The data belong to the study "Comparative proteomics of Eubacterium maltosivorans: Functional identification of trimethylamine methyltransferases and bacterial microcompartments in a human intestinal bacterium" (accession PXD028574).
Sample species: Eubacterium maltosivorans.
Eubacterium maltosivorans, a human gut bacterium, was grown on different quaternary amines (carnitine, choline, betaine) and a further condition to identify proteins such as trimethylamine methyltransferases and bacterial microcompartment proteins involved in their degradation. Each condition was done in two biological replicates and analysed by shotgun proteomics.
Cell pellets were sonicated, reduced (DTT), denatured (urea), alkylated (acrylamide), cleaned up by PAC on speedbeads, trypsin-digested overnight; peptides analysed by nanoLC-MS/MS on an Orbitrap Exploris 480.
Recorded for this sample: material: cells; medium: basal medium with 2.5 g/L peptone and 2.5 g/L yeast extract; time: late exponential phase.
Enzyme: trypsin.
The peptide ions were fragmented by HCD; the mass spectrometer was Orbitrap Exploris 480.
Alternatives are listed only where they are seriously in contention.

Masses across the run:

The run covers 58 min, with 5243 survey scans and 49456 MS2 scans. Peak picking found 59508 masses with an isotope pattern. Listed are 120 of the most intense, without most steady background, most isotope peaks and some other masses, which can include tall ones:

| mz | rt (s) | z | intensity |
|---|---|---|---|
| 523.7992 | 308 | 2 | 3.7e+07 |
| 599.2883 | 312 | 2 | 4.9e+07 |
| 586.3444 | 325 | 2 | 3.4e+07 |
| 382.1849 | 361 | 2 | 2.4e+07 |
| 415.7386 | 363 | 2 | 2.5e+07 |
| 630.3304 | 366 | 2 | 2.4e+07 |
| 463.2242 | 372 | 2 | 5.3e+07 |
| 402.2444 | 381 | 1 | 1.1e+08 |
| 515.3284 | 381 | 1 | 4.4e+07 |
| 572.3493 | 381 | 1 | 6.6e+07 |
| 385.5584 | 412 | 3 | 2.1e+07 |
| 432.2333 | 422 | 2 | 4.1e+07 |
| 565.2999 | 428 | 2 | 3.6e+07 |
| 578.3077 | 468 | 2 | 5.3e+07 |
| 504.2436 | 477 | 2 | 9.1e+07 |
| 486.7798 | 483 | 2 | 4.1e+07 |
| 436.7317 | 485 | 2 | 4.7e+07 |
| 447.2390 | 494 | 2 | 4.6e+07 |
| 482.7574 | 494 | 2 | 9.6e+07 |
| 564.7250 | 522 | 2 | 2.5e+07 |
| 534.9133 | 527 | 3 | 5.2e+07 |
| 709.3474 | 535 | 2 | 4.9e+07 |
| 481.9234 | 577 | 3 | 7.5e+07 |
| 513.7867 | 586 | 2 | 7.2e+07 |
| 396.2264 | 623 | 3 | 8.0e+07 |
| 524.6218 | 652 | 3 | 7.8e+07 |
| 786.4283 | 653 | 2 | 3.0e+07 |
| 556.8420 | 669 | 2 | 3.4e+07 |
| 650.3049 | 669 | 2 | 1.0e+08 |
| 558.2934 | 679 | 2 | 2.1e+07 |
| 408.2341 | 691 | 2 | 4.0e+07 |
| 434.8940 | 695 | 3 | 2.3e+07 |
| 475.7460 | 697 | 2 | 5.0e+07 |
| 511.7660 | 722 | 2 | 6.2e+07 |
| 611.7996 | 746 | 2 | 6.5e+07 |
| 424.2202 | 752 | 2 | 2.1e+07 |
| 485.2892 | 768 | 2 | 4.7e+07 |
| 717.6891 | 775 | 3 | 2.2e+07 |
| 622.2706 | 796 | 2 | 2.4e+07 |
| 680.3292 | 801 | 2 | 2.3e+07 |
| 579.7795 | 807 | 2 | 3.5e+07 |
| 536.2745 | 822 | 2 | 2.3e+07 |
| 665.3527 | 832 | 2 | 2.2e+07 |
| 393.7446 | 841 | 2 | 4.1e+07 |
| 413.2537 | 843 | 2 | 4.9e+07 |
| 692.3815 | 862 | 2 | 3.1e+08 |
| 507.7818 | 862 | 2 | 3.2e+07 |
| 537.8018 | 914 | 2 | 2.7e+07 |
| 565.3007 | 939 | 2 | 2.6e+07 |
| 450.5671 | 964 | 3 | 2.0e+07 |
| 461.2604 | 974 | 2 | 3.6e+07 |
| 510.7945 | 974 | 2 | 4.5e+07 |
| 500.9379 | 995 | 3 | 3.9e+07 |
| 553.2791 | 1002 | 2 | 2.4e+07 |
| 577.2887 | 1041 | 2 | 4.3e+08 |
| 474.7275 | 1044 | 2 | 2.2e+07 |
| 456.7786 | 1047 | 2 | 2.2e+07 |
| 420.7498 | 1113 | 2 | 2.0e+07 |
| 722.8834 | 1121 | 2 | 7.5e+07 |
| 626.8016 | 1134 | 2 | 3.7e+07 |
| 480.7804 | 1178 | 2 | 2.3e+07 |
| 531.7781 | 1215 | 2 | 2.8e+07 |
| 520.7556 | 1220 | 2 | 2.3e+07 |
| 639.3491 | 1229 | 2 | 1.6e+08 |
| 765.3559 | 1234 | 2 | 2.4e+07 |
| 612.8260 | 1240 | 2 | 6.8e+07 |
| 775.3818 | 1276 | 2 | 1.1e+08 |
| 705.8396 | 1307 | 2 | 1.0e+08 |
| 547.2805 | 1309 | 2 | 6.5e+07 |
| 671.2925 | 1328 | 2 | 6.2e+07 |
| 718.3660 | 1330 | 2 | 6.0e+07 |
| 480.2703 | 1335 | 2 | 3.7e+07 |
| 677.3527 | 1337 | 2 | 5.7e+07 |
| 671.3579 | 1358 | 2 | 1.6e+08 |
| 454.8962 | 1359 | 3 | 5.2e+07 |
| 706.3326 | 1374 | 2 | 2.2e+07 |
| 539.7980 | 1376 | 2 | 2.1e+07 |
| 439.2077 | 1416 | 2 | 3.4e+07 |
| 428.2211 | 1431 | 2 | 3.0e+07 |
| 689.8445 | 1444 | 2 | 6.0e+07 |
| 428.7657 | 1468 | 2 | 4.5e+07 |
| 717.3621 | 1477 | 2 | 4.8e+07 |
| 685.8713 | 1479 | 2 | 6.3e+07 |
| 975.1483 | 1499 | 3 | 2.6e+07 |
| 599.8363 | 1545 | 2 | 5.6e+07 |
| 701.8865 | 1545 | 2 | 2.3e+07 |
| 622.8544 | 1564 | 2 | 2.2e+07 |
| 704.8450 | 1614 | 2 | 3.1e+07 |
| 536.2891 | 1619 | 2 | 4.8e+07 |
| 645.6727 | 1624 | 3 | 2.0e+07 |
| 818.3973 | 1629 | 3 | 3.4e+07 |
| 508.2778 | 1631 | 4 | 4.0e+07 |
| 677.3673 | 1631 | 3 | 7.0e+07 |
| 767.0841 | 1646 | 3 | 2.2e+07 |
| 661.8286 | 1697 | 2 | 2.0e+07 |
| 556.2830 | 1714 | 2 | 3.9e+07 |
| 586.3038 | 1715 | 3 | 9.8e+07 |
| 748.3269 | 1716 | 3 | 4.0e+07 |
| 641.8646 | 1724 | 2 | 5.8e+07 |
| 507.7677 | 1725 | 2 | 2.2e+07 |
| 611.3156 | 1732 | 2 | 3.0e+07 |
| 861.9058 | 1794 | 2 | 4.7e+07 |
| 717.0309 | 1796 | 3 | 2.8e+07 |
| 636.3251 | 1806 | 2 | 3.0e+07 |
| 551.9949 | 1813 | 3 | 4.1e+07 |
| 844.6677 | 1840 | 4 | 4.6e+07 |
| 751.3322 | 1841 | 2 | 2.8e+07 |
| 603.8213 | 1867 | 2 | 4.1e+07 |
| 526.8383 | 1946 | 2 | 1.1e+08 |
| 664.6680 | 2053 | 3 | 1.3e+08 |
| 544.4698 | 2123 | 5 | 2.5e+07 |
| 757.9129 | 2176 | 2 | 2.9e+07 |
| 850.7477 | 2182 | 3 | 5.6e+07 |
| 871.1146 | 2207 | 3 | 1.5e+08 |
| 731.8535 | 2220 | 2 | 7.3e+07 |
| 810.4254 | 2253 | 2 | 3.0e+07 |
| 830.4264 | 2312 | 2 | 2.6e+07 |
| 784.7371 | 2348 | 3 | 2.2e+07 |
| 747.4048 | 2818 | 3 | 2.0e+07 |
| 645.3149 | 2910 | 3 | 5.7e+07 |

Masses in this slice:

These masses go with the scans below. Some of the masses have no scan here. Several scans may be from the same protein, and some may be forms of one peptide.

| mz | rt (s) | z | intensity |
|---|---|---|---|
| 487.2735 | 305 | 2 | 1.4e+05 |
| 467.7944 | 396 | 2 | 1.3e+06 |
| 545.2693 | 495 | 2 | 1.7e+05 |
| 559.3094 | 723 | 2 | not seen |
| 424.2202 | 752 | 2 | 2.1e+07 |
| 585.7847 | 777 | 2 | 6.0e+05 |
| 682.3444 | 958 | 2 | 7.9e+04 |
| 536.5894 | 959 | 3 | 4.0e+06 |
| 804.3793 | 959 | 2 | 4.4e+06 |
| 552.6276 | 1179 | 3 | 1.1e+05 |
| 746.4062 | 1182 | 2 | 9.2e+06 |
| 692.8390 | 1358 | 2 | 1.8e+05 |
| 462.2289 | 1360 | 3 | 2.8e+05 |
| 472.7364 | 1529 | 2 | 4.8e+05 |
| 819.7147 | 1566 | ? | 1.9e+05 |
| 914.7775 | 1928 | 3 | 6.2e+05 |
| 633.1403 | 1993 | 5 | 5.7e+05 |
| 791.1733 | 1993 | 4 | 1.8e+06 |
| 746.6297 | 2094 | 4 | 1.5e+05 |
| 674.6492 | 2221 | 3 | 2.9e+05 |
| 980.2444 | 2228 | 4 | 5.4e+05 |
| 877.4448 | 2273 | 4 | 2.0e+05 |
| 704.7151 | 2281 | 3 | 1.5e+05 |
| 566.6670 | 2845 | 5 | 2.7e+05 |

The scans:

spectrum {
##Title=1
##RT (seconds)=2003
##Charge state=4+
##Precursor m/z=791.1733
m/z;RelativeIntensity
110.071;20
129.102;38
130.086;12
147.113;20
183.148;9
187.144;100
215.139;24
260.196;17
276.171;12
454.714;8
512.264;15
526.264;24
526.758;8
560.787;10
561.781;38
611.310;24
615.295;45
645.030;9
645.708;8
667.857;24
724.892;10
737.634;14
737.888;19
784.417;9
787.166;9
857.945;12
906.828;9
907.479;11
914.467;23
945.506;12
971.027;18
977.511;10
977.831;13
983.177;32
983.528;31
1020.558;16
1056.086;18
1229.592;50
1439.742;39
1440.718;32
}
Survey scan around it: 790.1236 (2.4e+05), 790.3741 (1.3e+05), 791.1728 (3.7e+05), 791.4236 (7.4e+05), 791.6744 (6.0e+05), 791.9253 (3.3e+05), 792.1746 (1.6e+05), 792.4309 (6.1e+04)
Marked peaks:
ion	m/z
y1	147.113
y2	260.196
y10	1229.592
y10 2+	615.295
y12	1439.742
y13 2+	784.417
y14 2+	857.945
y16 2+	971.027
y17 2+	1020.558
y18 2+	1056.086
y23 3+	906.828
y25 3+	983.177
b2	215.139
b8	914.467
b9 2+	526.264
b10 2+	561.781
b11 2+	611.310
b12 2+	667.857
b17 3+	645.030
y1-H2O	129.102
y1-NH3	130.086
a2	187.144
int. FK	276.171
Imm-H	110.071
Top candidate: TLNDDKNIHAVLIFKPLPEQLDEEEIK
Chance of being right: 0.99
From: Bifunctional protein FolD (folD, A0A4P9CB19)

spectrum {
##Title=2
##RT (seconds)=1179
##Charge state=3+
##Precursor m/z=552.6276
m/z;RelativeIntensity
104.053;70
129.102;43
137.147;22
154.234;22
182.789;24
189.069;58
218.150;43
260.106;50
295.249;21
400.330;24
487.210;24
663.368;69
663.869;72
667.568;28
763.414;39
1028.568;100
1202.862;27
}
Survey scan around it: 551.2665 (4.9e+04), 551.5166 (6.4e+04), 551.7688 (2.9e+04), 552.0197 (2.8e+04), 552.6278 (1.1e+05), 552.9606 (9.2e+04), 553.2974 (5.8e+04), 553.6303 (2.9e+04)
Marked peaks:
ion	m/z
y2	218.150
y9	1028.568
y12 2+	663.368
b2	189.069
b3	260.106
y1-H2O	129.102
Imm-M	104.053
y12 2+ isotope	663.869
Top candidate: MGAAPSIPLKEEVDAK
Chance of being right: 0.90
From: Ribokinase (rbsK, A0A4P9CC17)

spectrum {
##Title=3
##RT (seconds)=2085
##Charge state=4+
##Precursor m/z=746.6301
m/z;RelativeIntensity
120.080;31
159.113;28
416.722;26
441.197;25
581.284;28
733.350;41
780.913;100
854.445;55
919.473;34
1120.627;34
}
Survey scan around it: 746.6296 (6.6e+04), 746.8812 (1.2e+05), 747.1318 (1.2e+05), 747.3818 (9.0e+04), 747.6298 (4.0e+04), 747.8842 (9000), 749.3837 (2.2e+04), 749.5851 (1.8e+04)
Marked peaks:
ion	m/z
y10	1120.627
y14 2+	780.913
y15 2+	854.445
b7	733.350
int. PEDV	441.197
Imm-F	120.080
Top candidate: MGKSSIEVESVEFPEDVTQADFVAKLK
Chance of being right: 0.60
Not ruled out: something else (0.40)
From: Bifunctional protein FolD (folD, A0A4P9CB19), if the peptide is right

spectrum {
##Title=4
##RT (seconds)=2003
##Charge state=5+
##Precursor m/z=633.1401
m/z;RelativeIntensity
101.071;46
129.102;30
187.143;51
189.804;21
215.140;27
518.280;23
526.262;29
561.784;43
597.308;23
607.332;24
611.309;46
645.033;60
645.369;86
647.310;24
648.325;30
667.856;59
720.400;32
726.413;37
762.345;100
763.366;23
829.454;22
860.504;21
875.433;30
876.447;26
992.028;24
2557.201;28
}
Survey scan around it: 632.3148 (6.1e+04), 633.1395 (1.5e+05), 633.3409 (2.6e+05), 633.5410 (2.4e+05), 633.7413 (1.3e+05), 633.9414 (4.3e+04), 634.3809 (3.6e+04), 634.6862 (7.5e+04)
Same neutral mass as scan 1, in a different charge state and at about the same time. Shared peaks include that scan's b2, b9 2+, b10 2+, b11 2+, b12 2+ and b17 3+.
Marked peaks:
ion	m/z
y4	518.280
y6	762.345
y7	875.433
b2	215.140
b9 2+	526.262
b10 2+	561.784
b11 2+	611.309
b12 2+	667.856
b16 3+	607.332
b17 3+	645.033
b19 3+	720.400
y1-H2O	129.102
a2	187.143
Imm-Q	101.071
b17 3+ isotope	645.369
Top candidate: TLNDDKNIHAVLIFKPLPEQLDEEEIK
Chance of being right: 0.90
From: Bifunctional protein FolD (folD, A0A4P9CB19)

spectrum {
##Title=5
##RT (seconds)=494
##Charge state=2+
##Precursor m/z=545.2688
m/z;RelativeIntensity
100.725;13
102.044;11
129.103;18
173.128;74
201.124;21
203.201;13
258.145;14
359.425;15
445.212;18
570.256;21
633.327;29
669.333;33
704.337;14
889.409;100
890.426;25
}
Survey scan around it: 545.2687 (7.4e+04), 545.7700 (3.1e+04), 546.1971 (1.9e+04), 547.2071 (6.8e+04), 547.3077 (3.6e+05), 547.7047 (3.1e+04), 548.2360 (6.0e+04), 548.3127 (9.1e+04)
Marked peaks:
ion	m/z
y4	570.256
y5	669.333
y7	889.409
y7 2+	445.212
b2	201.124
b3	258.145
a2	173.128
Top candidate: SLGYVEHER
Chance of being right: 0.99
From: Metal-dependent transcriptional regulator (CPZ25_001030, A0A4P9CFM3)

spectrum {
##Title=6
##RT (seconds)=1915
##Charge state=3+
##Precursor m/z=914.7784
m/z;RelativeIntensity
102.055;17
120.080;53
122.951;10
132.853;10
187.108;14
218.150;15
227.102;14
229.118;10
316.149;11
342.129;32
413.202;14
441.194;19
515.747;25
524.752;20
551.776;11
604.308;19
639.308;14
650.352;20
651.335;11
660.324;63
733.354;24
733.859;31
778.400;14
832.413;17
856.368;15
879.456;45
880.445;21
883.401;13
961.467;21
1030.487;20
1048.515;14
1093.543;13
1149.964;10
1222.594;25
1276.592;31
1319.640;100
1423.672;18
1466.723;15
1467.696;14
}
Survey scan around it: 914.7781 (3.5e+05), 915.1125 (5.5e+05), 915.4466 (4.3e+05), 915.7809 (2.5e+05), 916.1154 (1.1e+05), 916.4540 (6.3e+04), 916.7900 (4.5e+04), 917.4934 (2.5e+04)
Marked peaks:
ion	m/z
y2	218.150
y6	650.352
y7	778.400
y8	879.456
y10	1093.543
y11	1222.594
y12	1319.640
y12 2+	660.324
y13	1466.723
y13 2+	733.859
b6	604.308
b7	733.354
b8	832.413
b9	961.467
b10	1048.515
b10 2+	524.752
b12	1276.592
b13	1423.672
y12-H2O 2+	651.335
b10-H2O	1030.487
b10-H2O 2+	515.747
int. SV	187.108
int. PE	227.102
int. EV	229.118
int. VES	316.149
int. PED	342.129
int. PEDV	441.194
Imm-E	102.055
Imm-F	120.080
Top candidate: MGKSSIEVESVEFPEDVTQADFVAK
Chance of being right: 0.99
From: Bifunctional protein FolD (folD, A0A4P9CB19)

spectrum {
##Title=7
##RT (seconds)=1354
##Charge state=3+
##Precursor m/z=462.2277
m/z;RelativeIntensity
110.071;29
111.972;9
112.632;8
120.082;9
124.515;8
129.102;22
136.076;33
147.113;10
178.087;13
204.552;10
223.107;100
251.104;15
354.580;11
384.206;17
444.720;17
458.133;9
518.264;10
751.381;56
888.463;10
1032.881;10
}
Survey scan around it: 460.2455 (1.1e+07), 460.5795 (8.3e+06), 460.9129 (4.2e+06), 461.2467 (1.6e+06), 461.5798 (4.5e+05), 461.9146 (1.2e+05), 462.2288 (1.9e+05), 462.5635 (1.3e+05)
Marked peaks:
ion	m/z
y1	147.113
y6	751.381
y7 2+	444.720
y8 2+	518.264
b2	251.104
y1-H2O	129.102
a2	223.107
int. VFH	384.206
Imm-H	110.071
Imm-F	120.082
Imm-Y	136.076
Top candidate: SYVFHPYNMVK
Chance of being right: 0.99
From: Peptide chain release factor 2 (prfB, A0A4P9CC35)

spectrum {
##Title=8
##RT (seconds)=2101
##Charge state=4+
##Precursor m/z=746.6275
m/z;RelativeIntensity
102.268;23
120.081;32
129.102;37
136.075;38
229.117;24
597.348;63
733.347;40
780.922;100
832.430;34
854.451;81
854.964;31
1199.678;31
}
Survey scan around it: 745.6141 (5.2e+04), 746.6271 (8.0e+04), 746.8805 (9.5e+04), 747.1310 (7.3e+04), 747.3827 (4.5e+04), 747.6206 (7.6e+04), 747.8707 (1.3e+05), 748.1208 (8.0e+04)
Compared with scan 6, this peptide measures about 241.17 Da heavier. Shared peaks include that scan's b7 and b8. Moved by the same mass, divided by the ion's charge: scan 6's y12 2+ to 780.922 (y14 2+ here), y13 2+ to 854.451 (y15 2+ here).
Marked peaks:
ion	m/z
y14 2+	780.922
y15 2+	854.451
b7	733.347
b8	832.430
y1-H2O	129.102
int. EV	229.117
Imm-F	120.081
Top candidate: MGKSSIEVESVEFPEDVTQADFVAKLK
Chance of being right: 0.60
Not ruled out: something else (0.40)
From: Bifunctional protein FolD (folD, A0A4P9CB19), if the peptide is right

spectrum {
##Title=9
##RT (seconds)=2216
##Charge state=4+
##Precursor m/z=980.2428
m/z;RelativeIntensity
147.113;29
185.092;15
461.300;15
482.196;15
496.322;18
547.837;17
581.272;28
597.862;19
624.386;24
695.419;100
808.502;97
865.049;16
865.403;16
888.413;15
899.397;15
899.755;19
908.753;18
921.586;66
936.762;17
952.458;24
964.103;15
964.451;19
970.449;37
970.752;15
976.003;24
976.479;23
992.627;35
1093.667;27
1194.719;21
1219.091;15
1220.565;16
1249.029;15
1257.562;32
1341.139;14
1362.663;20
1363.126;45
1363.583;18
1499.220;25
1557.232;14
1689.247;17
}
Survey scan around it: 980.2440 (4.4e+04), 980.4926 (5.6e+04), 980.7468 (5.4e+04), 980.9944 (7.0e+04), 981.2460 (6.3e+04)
Marked peaks:
ion	m/z
y1	147.113
y4	496.322
y5	624.386
y6	695.419
y7	808.502
y8	921.586
y8 2+	461.300
y9	992.627
y10	1093.667
y11	1194.719
y11 2+	597.862
b5	482.196
b6	581.272
b19 2+	964.451
b27 2+	1257.562
b29 3+	908.753
b32 2+	1499.220
b27-NH3 2+	1249.029
p-NH3 4+	976.003
Top candidate: TGDAHVDCLDKVAM(ox)IT(-h2o)SATPGCGGGTGPITTALLAQHVIK
Chance of being right: 0.10
Not ruled out: TGDAHVDCLDKVAM(ox)ITSAT(-h2o)PGCGGGTGPITTALLAQHVIK (0.10); TGDAHVDCLDKVAM(ox)ITS(-h2o)ATPGCGGGTGPITTALLAQHVIK (0.05); something else (0.75)
Localization is not certain.
From: Bifunctional protein FolD (folD, A0A4P9CB19), if the peptide is right

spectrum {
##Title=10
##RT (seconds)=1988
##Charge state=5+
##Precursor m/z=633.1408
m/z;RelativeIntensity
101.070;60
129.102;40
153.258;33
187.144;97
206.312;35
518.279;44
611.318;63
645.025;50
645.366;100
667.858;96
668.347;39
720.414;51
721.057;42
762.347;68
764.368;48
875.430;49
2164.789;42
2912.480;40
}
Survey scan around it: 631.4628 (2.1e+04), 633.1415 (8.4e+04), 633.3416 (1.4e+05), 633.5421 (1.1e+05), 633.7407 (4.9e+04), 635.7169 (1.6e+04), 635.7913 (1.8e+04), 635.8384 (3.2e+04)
Same precursor as scan 4 and at about the same time. Shared peaks include that scan's b11 2+, b12 2+, b17 3+, b19 3+, y4, y6 and y7.
Marked peaks:
ion	m/z
y4	518.279
y6	762.347
y7	875.430
b11 2+	611.318
b12 2+	667.858
b17 3+	645.025
b19 3+	720.414
y1-H2O	129.102
a2	187.144
Imm-Q	101.070
Top candidate: TLNDDKNIHAVLIFKPLPEQLDEEEIK
Chance of being right: 0.90
From: Bifunctional protein FolD (folD, A0A4P9CB19)

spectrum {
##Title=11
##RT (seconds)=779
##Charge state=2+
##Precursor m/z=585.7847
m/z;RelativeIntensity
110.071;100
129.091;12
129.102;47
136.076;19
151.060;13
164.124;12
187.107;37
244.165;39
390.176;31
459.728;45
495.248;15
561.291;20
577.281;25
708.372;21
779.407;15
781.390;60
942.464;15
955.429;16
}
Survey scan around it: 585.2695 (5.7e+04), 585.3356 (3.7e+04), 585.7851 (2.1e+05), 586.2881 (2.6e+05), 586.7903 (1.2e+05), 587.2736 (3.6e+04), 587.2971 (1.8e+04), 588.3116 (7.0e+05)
Marked peaks: no assignments
Top candidate: no reliable match

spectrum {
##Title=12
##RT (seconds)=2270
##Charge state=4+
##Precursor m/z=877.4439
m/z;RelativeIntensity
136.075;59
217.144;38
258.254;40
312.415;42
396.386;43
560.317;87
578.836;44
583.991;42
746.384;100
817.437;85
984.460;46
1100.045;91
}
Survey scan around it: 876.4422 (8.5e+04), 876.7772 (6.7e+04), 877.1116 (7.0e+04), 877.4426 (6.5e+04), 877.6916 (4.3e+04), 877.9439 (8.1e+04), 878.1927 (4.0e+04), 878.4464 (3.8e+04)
Marked peaks:
ion	m/z
y5	560.317
y6	746.384
y7	817.437
b19 2+	1100.045
Imm-Y	136.075
Top candidate: LVEIMEQEQKEKLDDVVGDYSQIAWGSQIR
Chance of being right: 0.60
Not ruled out: something else (0.40)
From: Peptide chain release factor 2 (prfB, A0A4P9CC35), if the peptide is right

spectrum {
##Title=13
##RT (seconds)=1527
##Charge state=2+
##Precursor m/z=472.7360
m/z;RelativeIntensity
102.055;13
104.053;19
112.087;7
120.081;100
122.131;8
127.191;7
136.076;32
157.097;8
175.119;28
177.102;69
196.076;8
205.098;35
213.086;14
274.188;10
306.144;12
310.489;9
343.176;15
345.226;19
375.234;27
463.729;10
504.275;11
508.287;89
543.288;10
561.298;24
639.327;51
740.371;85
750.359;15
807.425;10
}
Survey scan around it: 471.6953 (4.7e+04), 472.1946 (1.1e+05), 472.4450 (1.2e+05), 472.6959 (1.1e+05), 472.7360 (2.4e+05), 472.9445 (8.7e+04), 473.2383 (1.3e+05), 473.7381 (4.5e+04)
Marked peaks:
ion	m/z
y1	175.119
y3	345.226
y4	508.287
y5	639.327
y6	740.371
b2	205.098
b3	306.144
a2	177.102
p-H2O 2+	463.729
Imm-M	104.053
Imm-R-NH3	112.087
Imm-F	120.081
Imm-Y	136.076
Top candidate: GFTMYGLR
Chance of being right: 0.99
From: Aspartate aminotransferase (CPZ25_001700, A0A4P9C666)

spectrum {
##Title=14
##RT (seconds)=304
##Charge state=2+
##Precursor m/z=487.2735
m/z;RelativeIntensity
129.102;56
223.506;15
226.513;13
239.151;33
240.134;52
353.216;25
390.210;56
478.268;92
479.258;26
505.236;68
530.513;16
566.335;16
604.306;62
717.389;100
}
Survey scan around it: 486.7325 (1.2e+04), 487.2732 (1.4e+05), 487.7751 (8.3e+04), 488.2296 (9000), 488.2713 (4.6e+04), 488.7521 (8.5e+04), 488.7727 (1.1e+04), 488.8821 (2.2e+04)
Marked peaks:
ion	m/z
y4	390.210
y5	505.236
y6	604.306
y7	717.389
b2-H2O	239.151
b2-NH3	240.134
b3-NH3	353.216
b5-H2O	566.335
p-H2O 2+	478.268
Top candidate: QKLVDTGGR
Chance of being right: 0.99
From: Large ribosomal subunit protein bL31 (rpmE, A0A4P9CF31)

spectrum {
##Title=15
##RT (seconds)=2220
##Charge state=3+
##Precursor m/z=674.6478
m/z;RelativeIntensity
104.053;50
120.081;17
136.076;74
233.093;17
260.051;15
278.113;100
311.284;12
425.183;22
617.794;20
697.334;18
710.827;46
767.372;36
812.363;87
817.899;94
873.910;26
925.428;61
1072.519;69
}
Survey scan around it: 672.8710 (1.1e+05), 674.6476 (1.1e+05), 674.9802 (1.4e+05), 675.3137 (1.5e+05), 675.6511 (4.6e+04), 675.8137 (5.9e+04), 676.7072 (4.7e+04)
Marked peaks:
ion	m/z
y10 2+	617.794
y12 2+	710.827
y13 2+	767.372
y14 2+	817.899
Imm-M	104.053
Top candidate: GAMQTLADIMSDDNLRDR
Chance of being right: 0.60
Not ruled out: something else (0.40)
From: Aspartate aminotransferase (CPZ25_001700, A0A4P9C666), if the peptide is right

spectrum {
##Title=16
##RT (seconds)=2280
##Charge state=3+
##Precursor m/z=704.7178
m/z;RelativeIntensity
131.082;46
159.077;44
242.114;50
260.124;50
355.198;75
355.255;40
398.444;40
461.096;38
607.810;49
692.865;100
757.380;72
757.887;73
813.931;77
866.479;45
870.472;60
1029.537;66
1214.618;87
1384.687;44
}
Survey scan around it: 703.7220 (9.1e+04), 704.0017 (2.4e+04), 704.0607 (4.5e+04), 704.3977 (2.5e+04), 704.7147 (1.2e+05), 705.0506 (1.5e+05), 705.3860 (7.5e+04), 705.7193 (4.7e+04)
Marked peaks:
ion	m/z
y7	866.479
y8	1029.537
y10	1214.618
y10 2+	607.810
y12 2+	692.865
y13 2+	757.380
y14 2+	813.931
y15 2+	870.472
b2	159.077
b3	260.124
b3-H2O	242.114
b4-H2O	355.198
a2	131.082
y13 2+ isotope	757.887
Top candidate: SATLLIEGINAYGYLKTER
Chance of being right: 0.99
From: Peptide chain release factor 2 (prfB, A0A4P9CC35)

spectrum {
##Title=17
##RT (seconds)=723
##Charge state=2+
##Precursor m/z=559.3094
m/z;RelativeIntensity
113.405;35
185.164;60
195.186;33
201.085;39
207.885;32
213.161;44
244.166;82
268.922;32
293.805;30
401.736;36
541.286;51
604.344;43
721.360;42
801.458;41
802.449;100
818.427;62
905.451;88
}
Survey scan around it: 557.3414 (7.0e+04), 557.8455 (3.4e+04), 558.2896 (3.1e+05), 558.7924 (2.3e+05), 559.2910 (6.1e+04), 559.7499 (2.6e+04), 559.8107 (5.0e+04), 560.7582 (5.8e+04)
Marked peaks:
ion	m/z
y7	721.360
y8	818.427
y9	905.451
b2	213.161
a2	185.164
Top candidate: IVSPGETLSSK
Chance of being right: 0.90
From: Ribokinase (rbsK, A0A4P9CC17)

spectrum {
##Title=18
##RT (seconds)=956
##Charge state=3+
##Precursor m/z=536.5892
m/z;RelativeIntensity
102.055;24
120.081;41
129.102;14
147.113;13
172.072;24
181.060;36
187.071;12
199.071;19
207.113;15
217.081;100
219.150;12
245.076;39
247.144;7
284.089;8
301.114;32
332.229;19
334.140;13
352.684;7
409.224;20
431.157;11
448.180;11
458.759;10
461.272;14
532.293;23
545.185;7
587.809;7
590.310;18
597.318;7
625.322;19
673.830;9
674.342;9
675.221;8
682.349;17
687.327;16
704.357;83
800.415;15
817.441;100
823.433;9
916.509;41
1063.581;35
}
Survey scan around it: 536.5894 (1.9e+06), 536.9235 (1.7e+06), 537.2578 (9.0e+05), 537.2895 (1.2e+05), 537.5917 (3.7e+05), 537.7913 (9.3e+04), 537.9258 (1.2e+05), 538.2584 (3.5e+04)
Marked peaks:
ion	m/z
y1	147.113
y3	332.229
y4	461.272
y5	590.310
y6	704.357
y6 2+	352.684
y7	817.441
y7 2+	409.224
y8	916.509
y8 2+	458.759
y9	1063.581
y9 2+	532.293
y11 2+	625.322
y12 2+	682.349
b2	245.076
b5	545.185
y1-H2O	129.102
y6-NH3	687.327
y7-NH3	800.415
y10-H2O 2+	587.809
y12-NH3 2+	673.830
b6-NH3	675.221
a2	217.081
int. NG	172.072
int. GE	187.071
int. FV-CO	219.150
int. FV	247.144
int. ENG	301.114
int. GEF	334.140
int. NGEF	448.180
Imm-E	102.055
Imm-F	120.081
Top candidate: DENGEFVLNEEGKK
Chance of being right: 0.99
From: Bifunctional protein FolD (folD, A0A4P9CB19)

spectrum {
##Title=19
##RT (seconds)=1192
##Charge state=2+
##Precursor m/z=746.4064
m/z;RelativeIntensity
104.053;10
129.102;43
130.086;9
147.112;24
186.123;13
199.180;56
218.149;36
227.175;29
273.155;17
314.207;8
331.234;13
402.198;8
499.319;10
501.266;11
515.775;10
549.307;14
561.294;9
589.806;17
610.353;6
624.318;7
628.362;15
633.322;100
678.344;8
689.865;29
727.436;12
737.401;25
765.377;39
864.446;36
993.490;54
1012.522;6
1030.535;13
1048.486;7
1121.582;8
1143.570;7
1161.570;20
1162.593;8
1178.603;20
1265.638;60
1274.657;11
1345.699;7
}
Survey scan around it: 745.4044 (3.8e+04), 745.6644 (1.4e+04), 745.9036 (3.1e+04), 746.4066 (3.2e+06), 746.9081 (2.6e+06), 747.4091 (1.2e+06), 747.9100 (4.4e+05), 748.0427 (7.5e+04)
Marked peaks:
ion	m/z
y1	147.112
y2	218.149
y3	331.234
y5	549.307
y6	678.344
y7	765.377
y8	864.446
y9	993.490
y10	1121.582
y10 2+	561.294
y11	1178.603
y11 2+	589.806
y12	1265.638
y12 2+	633.322
y13 2+	689.865
b2	227.175
b3	314.207
b5	499.319
b6	628.362
b7	727.436
b10	1030.535
b10 2+	515.775
b11	1161.570
b12	1274.657
b13	1345.699
y1-H2O	129.102
y1-NH3	130.086
y12-H2O 2+	624.318
b6-H2O	610.353
b10-H2O	1012.522
b11-H2O	1143.570
a2	199.180
p-H2O 2+	737.401
int. GK	186.123
int. SGK	273.155
int. SGKE	402.198
Imm-M	104.053
Top candidate: LLSGKEVSESMLAK
Chance of being right: 0.99
From: Bifunctional protein FolD (folD, A0A4P9CB19)

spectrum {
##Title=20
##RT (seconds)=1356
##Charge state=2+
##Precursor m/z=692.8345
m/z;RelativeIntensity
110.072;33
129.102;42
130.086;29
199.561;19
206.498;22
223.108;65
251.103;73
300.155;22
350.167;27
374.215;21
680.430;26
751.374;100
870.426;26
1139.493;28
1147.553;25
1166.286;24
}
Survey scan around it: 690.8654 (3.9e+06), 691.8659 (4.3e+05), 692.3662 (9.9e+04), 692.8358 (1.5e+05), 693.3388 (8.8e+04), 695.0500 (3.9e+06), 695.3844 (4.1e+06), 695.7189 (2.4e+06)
Marked peaks:
ion	m/z
y6	751.374
b2	251.103
b3	350.167
b9	1139.493
y1-H2O	129.102
y1-NH3	130.086
a2	223.108
Imm-H	110.072
Top candidate: SYVFHPYNMVK
Chance of being right: 0.90
From: Peptide chain release factor 2 (prfB, A0A4P9CC35)

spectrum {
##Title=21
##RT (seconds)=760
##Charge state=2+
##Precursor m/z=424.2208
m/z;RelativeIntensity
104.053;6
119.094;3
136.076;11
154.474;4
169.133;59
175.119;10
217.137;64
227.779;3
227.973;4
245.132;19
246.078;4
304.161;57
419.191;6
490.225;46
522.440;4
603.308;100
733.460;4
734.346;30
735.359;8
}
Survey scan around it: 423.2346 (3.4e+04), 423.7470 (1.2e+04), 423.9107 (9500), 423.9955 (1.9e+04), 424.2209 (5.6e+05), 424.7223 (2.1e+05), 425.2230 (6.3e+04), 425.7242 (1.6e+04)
Marked peaks:
ion	m/z
y1	175.119
y2	304.161
y3	419.191
y4	490.225
y5	603.308
y6	734.346
b2	245.132
a2	217.137
Imm-M	104.053
Top candidate: LMIADER
Chance of being right: 0.99
From: Bifunctional protein FolD (folD, A0A4P9CB19)

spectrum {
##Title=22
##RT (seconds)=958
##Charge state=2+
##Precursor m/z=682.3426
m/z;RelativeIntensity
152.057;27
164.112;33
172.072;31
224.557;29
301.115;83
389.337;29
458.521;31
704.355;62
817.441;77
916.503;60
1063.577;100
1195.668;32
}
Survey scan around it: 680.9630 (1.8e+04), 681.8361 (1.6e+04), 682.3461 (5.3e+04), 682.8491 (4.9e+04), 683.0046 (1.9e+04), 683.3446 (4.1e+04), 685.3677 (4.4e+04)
Compared with scan 18, this peptide measures about 244.08 Da lighter. The two peak together, so the shorter may have broken off the longer in the ion source. The peaks in common include that scan's y6, y7, y8 and y9. Shifted by that mass: that scan's b5 to 301.115 (b3 here).
Marked peaks:
ion	m/z
y6	704.355
y7	817.441
y8	916.503
y9	1063.577
b2	172.072
b3	301.115
Top candidate: NGEFVLNEEGKK
Chance of being right: 0.90
From: Bifunctional protein FolD (folD, A0A4P9CB19)

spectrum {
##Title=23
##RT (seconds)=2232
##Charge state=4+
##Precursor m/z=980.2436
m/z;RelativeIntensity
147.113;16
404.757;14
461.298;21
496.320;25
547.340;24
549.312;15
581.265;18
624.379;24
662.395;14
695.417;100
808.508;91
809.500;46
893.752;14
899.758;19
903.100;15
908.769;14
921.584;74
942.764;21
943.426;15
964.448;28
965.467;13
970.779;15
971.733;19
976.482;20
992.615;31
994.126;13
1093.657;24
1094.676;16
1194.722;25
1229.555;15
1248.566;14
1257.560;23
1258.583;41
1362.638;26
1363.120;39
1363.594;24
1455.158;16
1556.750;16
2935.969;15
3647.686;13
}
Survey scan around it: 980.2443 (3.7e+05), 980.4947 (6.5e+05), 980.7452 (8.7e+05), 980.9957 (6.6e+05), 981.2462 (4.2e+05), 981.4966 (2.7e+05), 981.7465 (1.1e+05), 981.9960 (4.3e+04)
Marked peaks:
ion	m/z
y1	147.113
y4	496.320
y5	624.379
y6	695.417
y7	808.508
y7 2+	404.757
y8	921.584
y8 2+	461.298
y9	992.615
y10	1093.657
y10 2+	547.340
y11	1194.722
b6	581.265
b19 2+	964.448
b27 2+	1257.560
b29 2+	1362.638
b29 3+	908.769
b27-H2O 2+	1248.566
b31-NH3 2+	1455.158
Top candidate: TGDAHVDCLDKVAM(ox)IT(-h2o)SATPGCGGGTGPITTALLAQHVIK
Chance of being right: 0.10
Not ruled out: TGDAHVDCLDKVAM(ox)ITSAT(-h2o)PGCGGGTGPITTALLAQHVIK (0.10); TGDAHVDCLDKVAM(ox)ITS(-h2o)ATPGCGGGTGPITTALLAQHVIK (0.05); something else (0.75)
Localization is not certain.
From: Bifunctional protein FolD (folD, A0A4P9CB19), if the peptide is right

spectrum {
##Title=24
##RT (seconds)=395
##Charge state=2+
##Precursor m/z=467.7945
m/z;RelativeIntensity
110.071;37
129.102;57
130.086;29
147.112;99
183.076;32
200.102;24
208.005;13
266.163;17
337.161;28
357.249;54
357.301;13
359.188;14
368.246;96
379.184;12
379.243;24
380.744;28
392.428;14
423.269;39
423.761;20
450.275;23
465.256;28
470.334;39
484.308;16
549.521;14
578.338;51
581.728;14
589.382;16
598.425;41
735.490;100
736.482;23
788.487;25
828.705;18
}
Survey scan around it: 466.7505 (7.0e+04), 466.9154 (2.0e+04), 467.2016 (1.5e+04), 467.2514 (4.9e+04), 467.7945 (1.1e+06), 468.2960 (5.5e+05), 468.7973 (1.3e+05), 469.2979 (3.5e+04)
Marked peaks:
ion	m/z
y1	147.112
y3	357.249
y4	470.334
y5	598.425
y6	735.490
y6 2+	368.246
b2	200.102
b3	337.161
b4	465.256
b5	578.338
b7	788.487
y1-H2O	129.102
y1-NH3	130.086
y7-NH3 2+	423.761
b2-NH3	183.076
int. HK	266.163
int. HKL	379.243
Imm-H	110.071
Top candidate: AQHKLPIK
Chance of being right: 0.99
From: Large ribosomal subunit protein uL16 (rplP, A0A4P9CAJ2)

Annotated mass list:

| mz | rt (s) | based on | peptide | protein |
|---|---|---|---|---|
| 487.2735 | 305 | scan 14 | QKLVDTGGR | rpmE |
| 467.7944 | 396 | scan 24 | AQHKLPIK | rplP |
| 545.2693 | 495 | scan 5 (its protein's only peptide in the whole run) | SLGYVEHER | Metal-dependent transcriptional regulator (A0A4P9CFM3) (rests on one peptide) |
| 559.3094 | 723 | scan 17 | IVSPGETLSSK | rbsK |
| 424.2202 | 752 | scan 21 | LMIADER | folD |
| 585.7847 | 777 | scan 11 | unknown | - |
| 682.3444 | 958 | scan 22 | NGEFVLNEEGKK | folD |
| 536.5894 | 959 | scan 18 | DENGEFVLNEEGKK | folD |
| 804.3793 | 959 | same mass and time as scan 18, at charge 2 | DENGEFVLNEEGKK | folD |
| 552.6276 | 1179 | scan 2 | MGAAPSIPLKEEVDAK | rbsK |
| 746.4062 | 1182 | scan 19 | LLSGKEVSESMLAK | folD |
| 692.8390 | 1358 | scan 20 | SYVFHPYNMVK | prfB |
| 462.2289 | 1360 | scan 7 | SYVFHPYNMVK | prfB |
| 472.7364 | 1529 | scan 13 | GFTMYGLR | Aspartate aminotransferase (A0A4P9C666) |
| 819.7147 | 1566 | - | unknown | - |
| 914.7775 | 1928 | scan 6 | MGKSSIEVESVEFPEDVTQADFVAK | folD |
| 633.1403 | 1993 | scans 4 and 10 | TLNDDKNIHAVLIFKPLPEQLDEEEIK | folD |
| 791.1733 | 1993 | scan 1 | TLNDDKNIHAVLIFKPLPEQLDEEEIK | folD |
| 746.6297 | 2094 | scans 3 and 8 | MGKSSIEVESVEFPEDVTQADFVAKLK (uncertain) | folD, if the peptide is right |
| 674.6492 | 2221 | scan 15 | GAMQTLADIMSDDNLRDR (uncertain) | Aspartate aminotransferase (A0A4P9C666), if the peptide is right |
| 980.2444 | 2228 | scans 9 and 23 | TGDAHVDCLDKVAM(ox)IT(-h2o)SATPGCGGGTGPITTALLAQHVIK (only a guess) | folD, if the peptide is right |
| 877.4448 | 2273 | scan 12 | LVEIMEQEQKEKLDDVVGDYSQIAWGSQIR (uncertain) | prfB, if the peptide is right |
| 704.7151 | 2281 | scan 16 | SATLLIEGINAYGYLKTER | prfB |
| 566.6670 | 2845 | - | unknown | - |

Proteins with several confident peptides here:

- Scans 1, 4, 6, 10, 18, 19, 21 and 22: 6 peptides of Bifunctional protein FolD (folD, A0A4P9CB19). These scans cover residues 5-18, 57-81, 84-110, 130-136 and 237-250 of its 300 residues. Scans 3, 8, 9 and 23 may belong here too.
- Scans 2 and 17: 2 peptides of Ribokinase (rbsK, A0A4P9CC17). These scans cover residues 22-32 and 281-296 of its 300 residues.
- Scans 7, 16 and 20: 2 peptides of Peptide chain release factor 2 (prfB, A0A4P9CC35). These scans cover residues 153-171 and 300-310 of its 344 residues. Scan 12 may belong here too.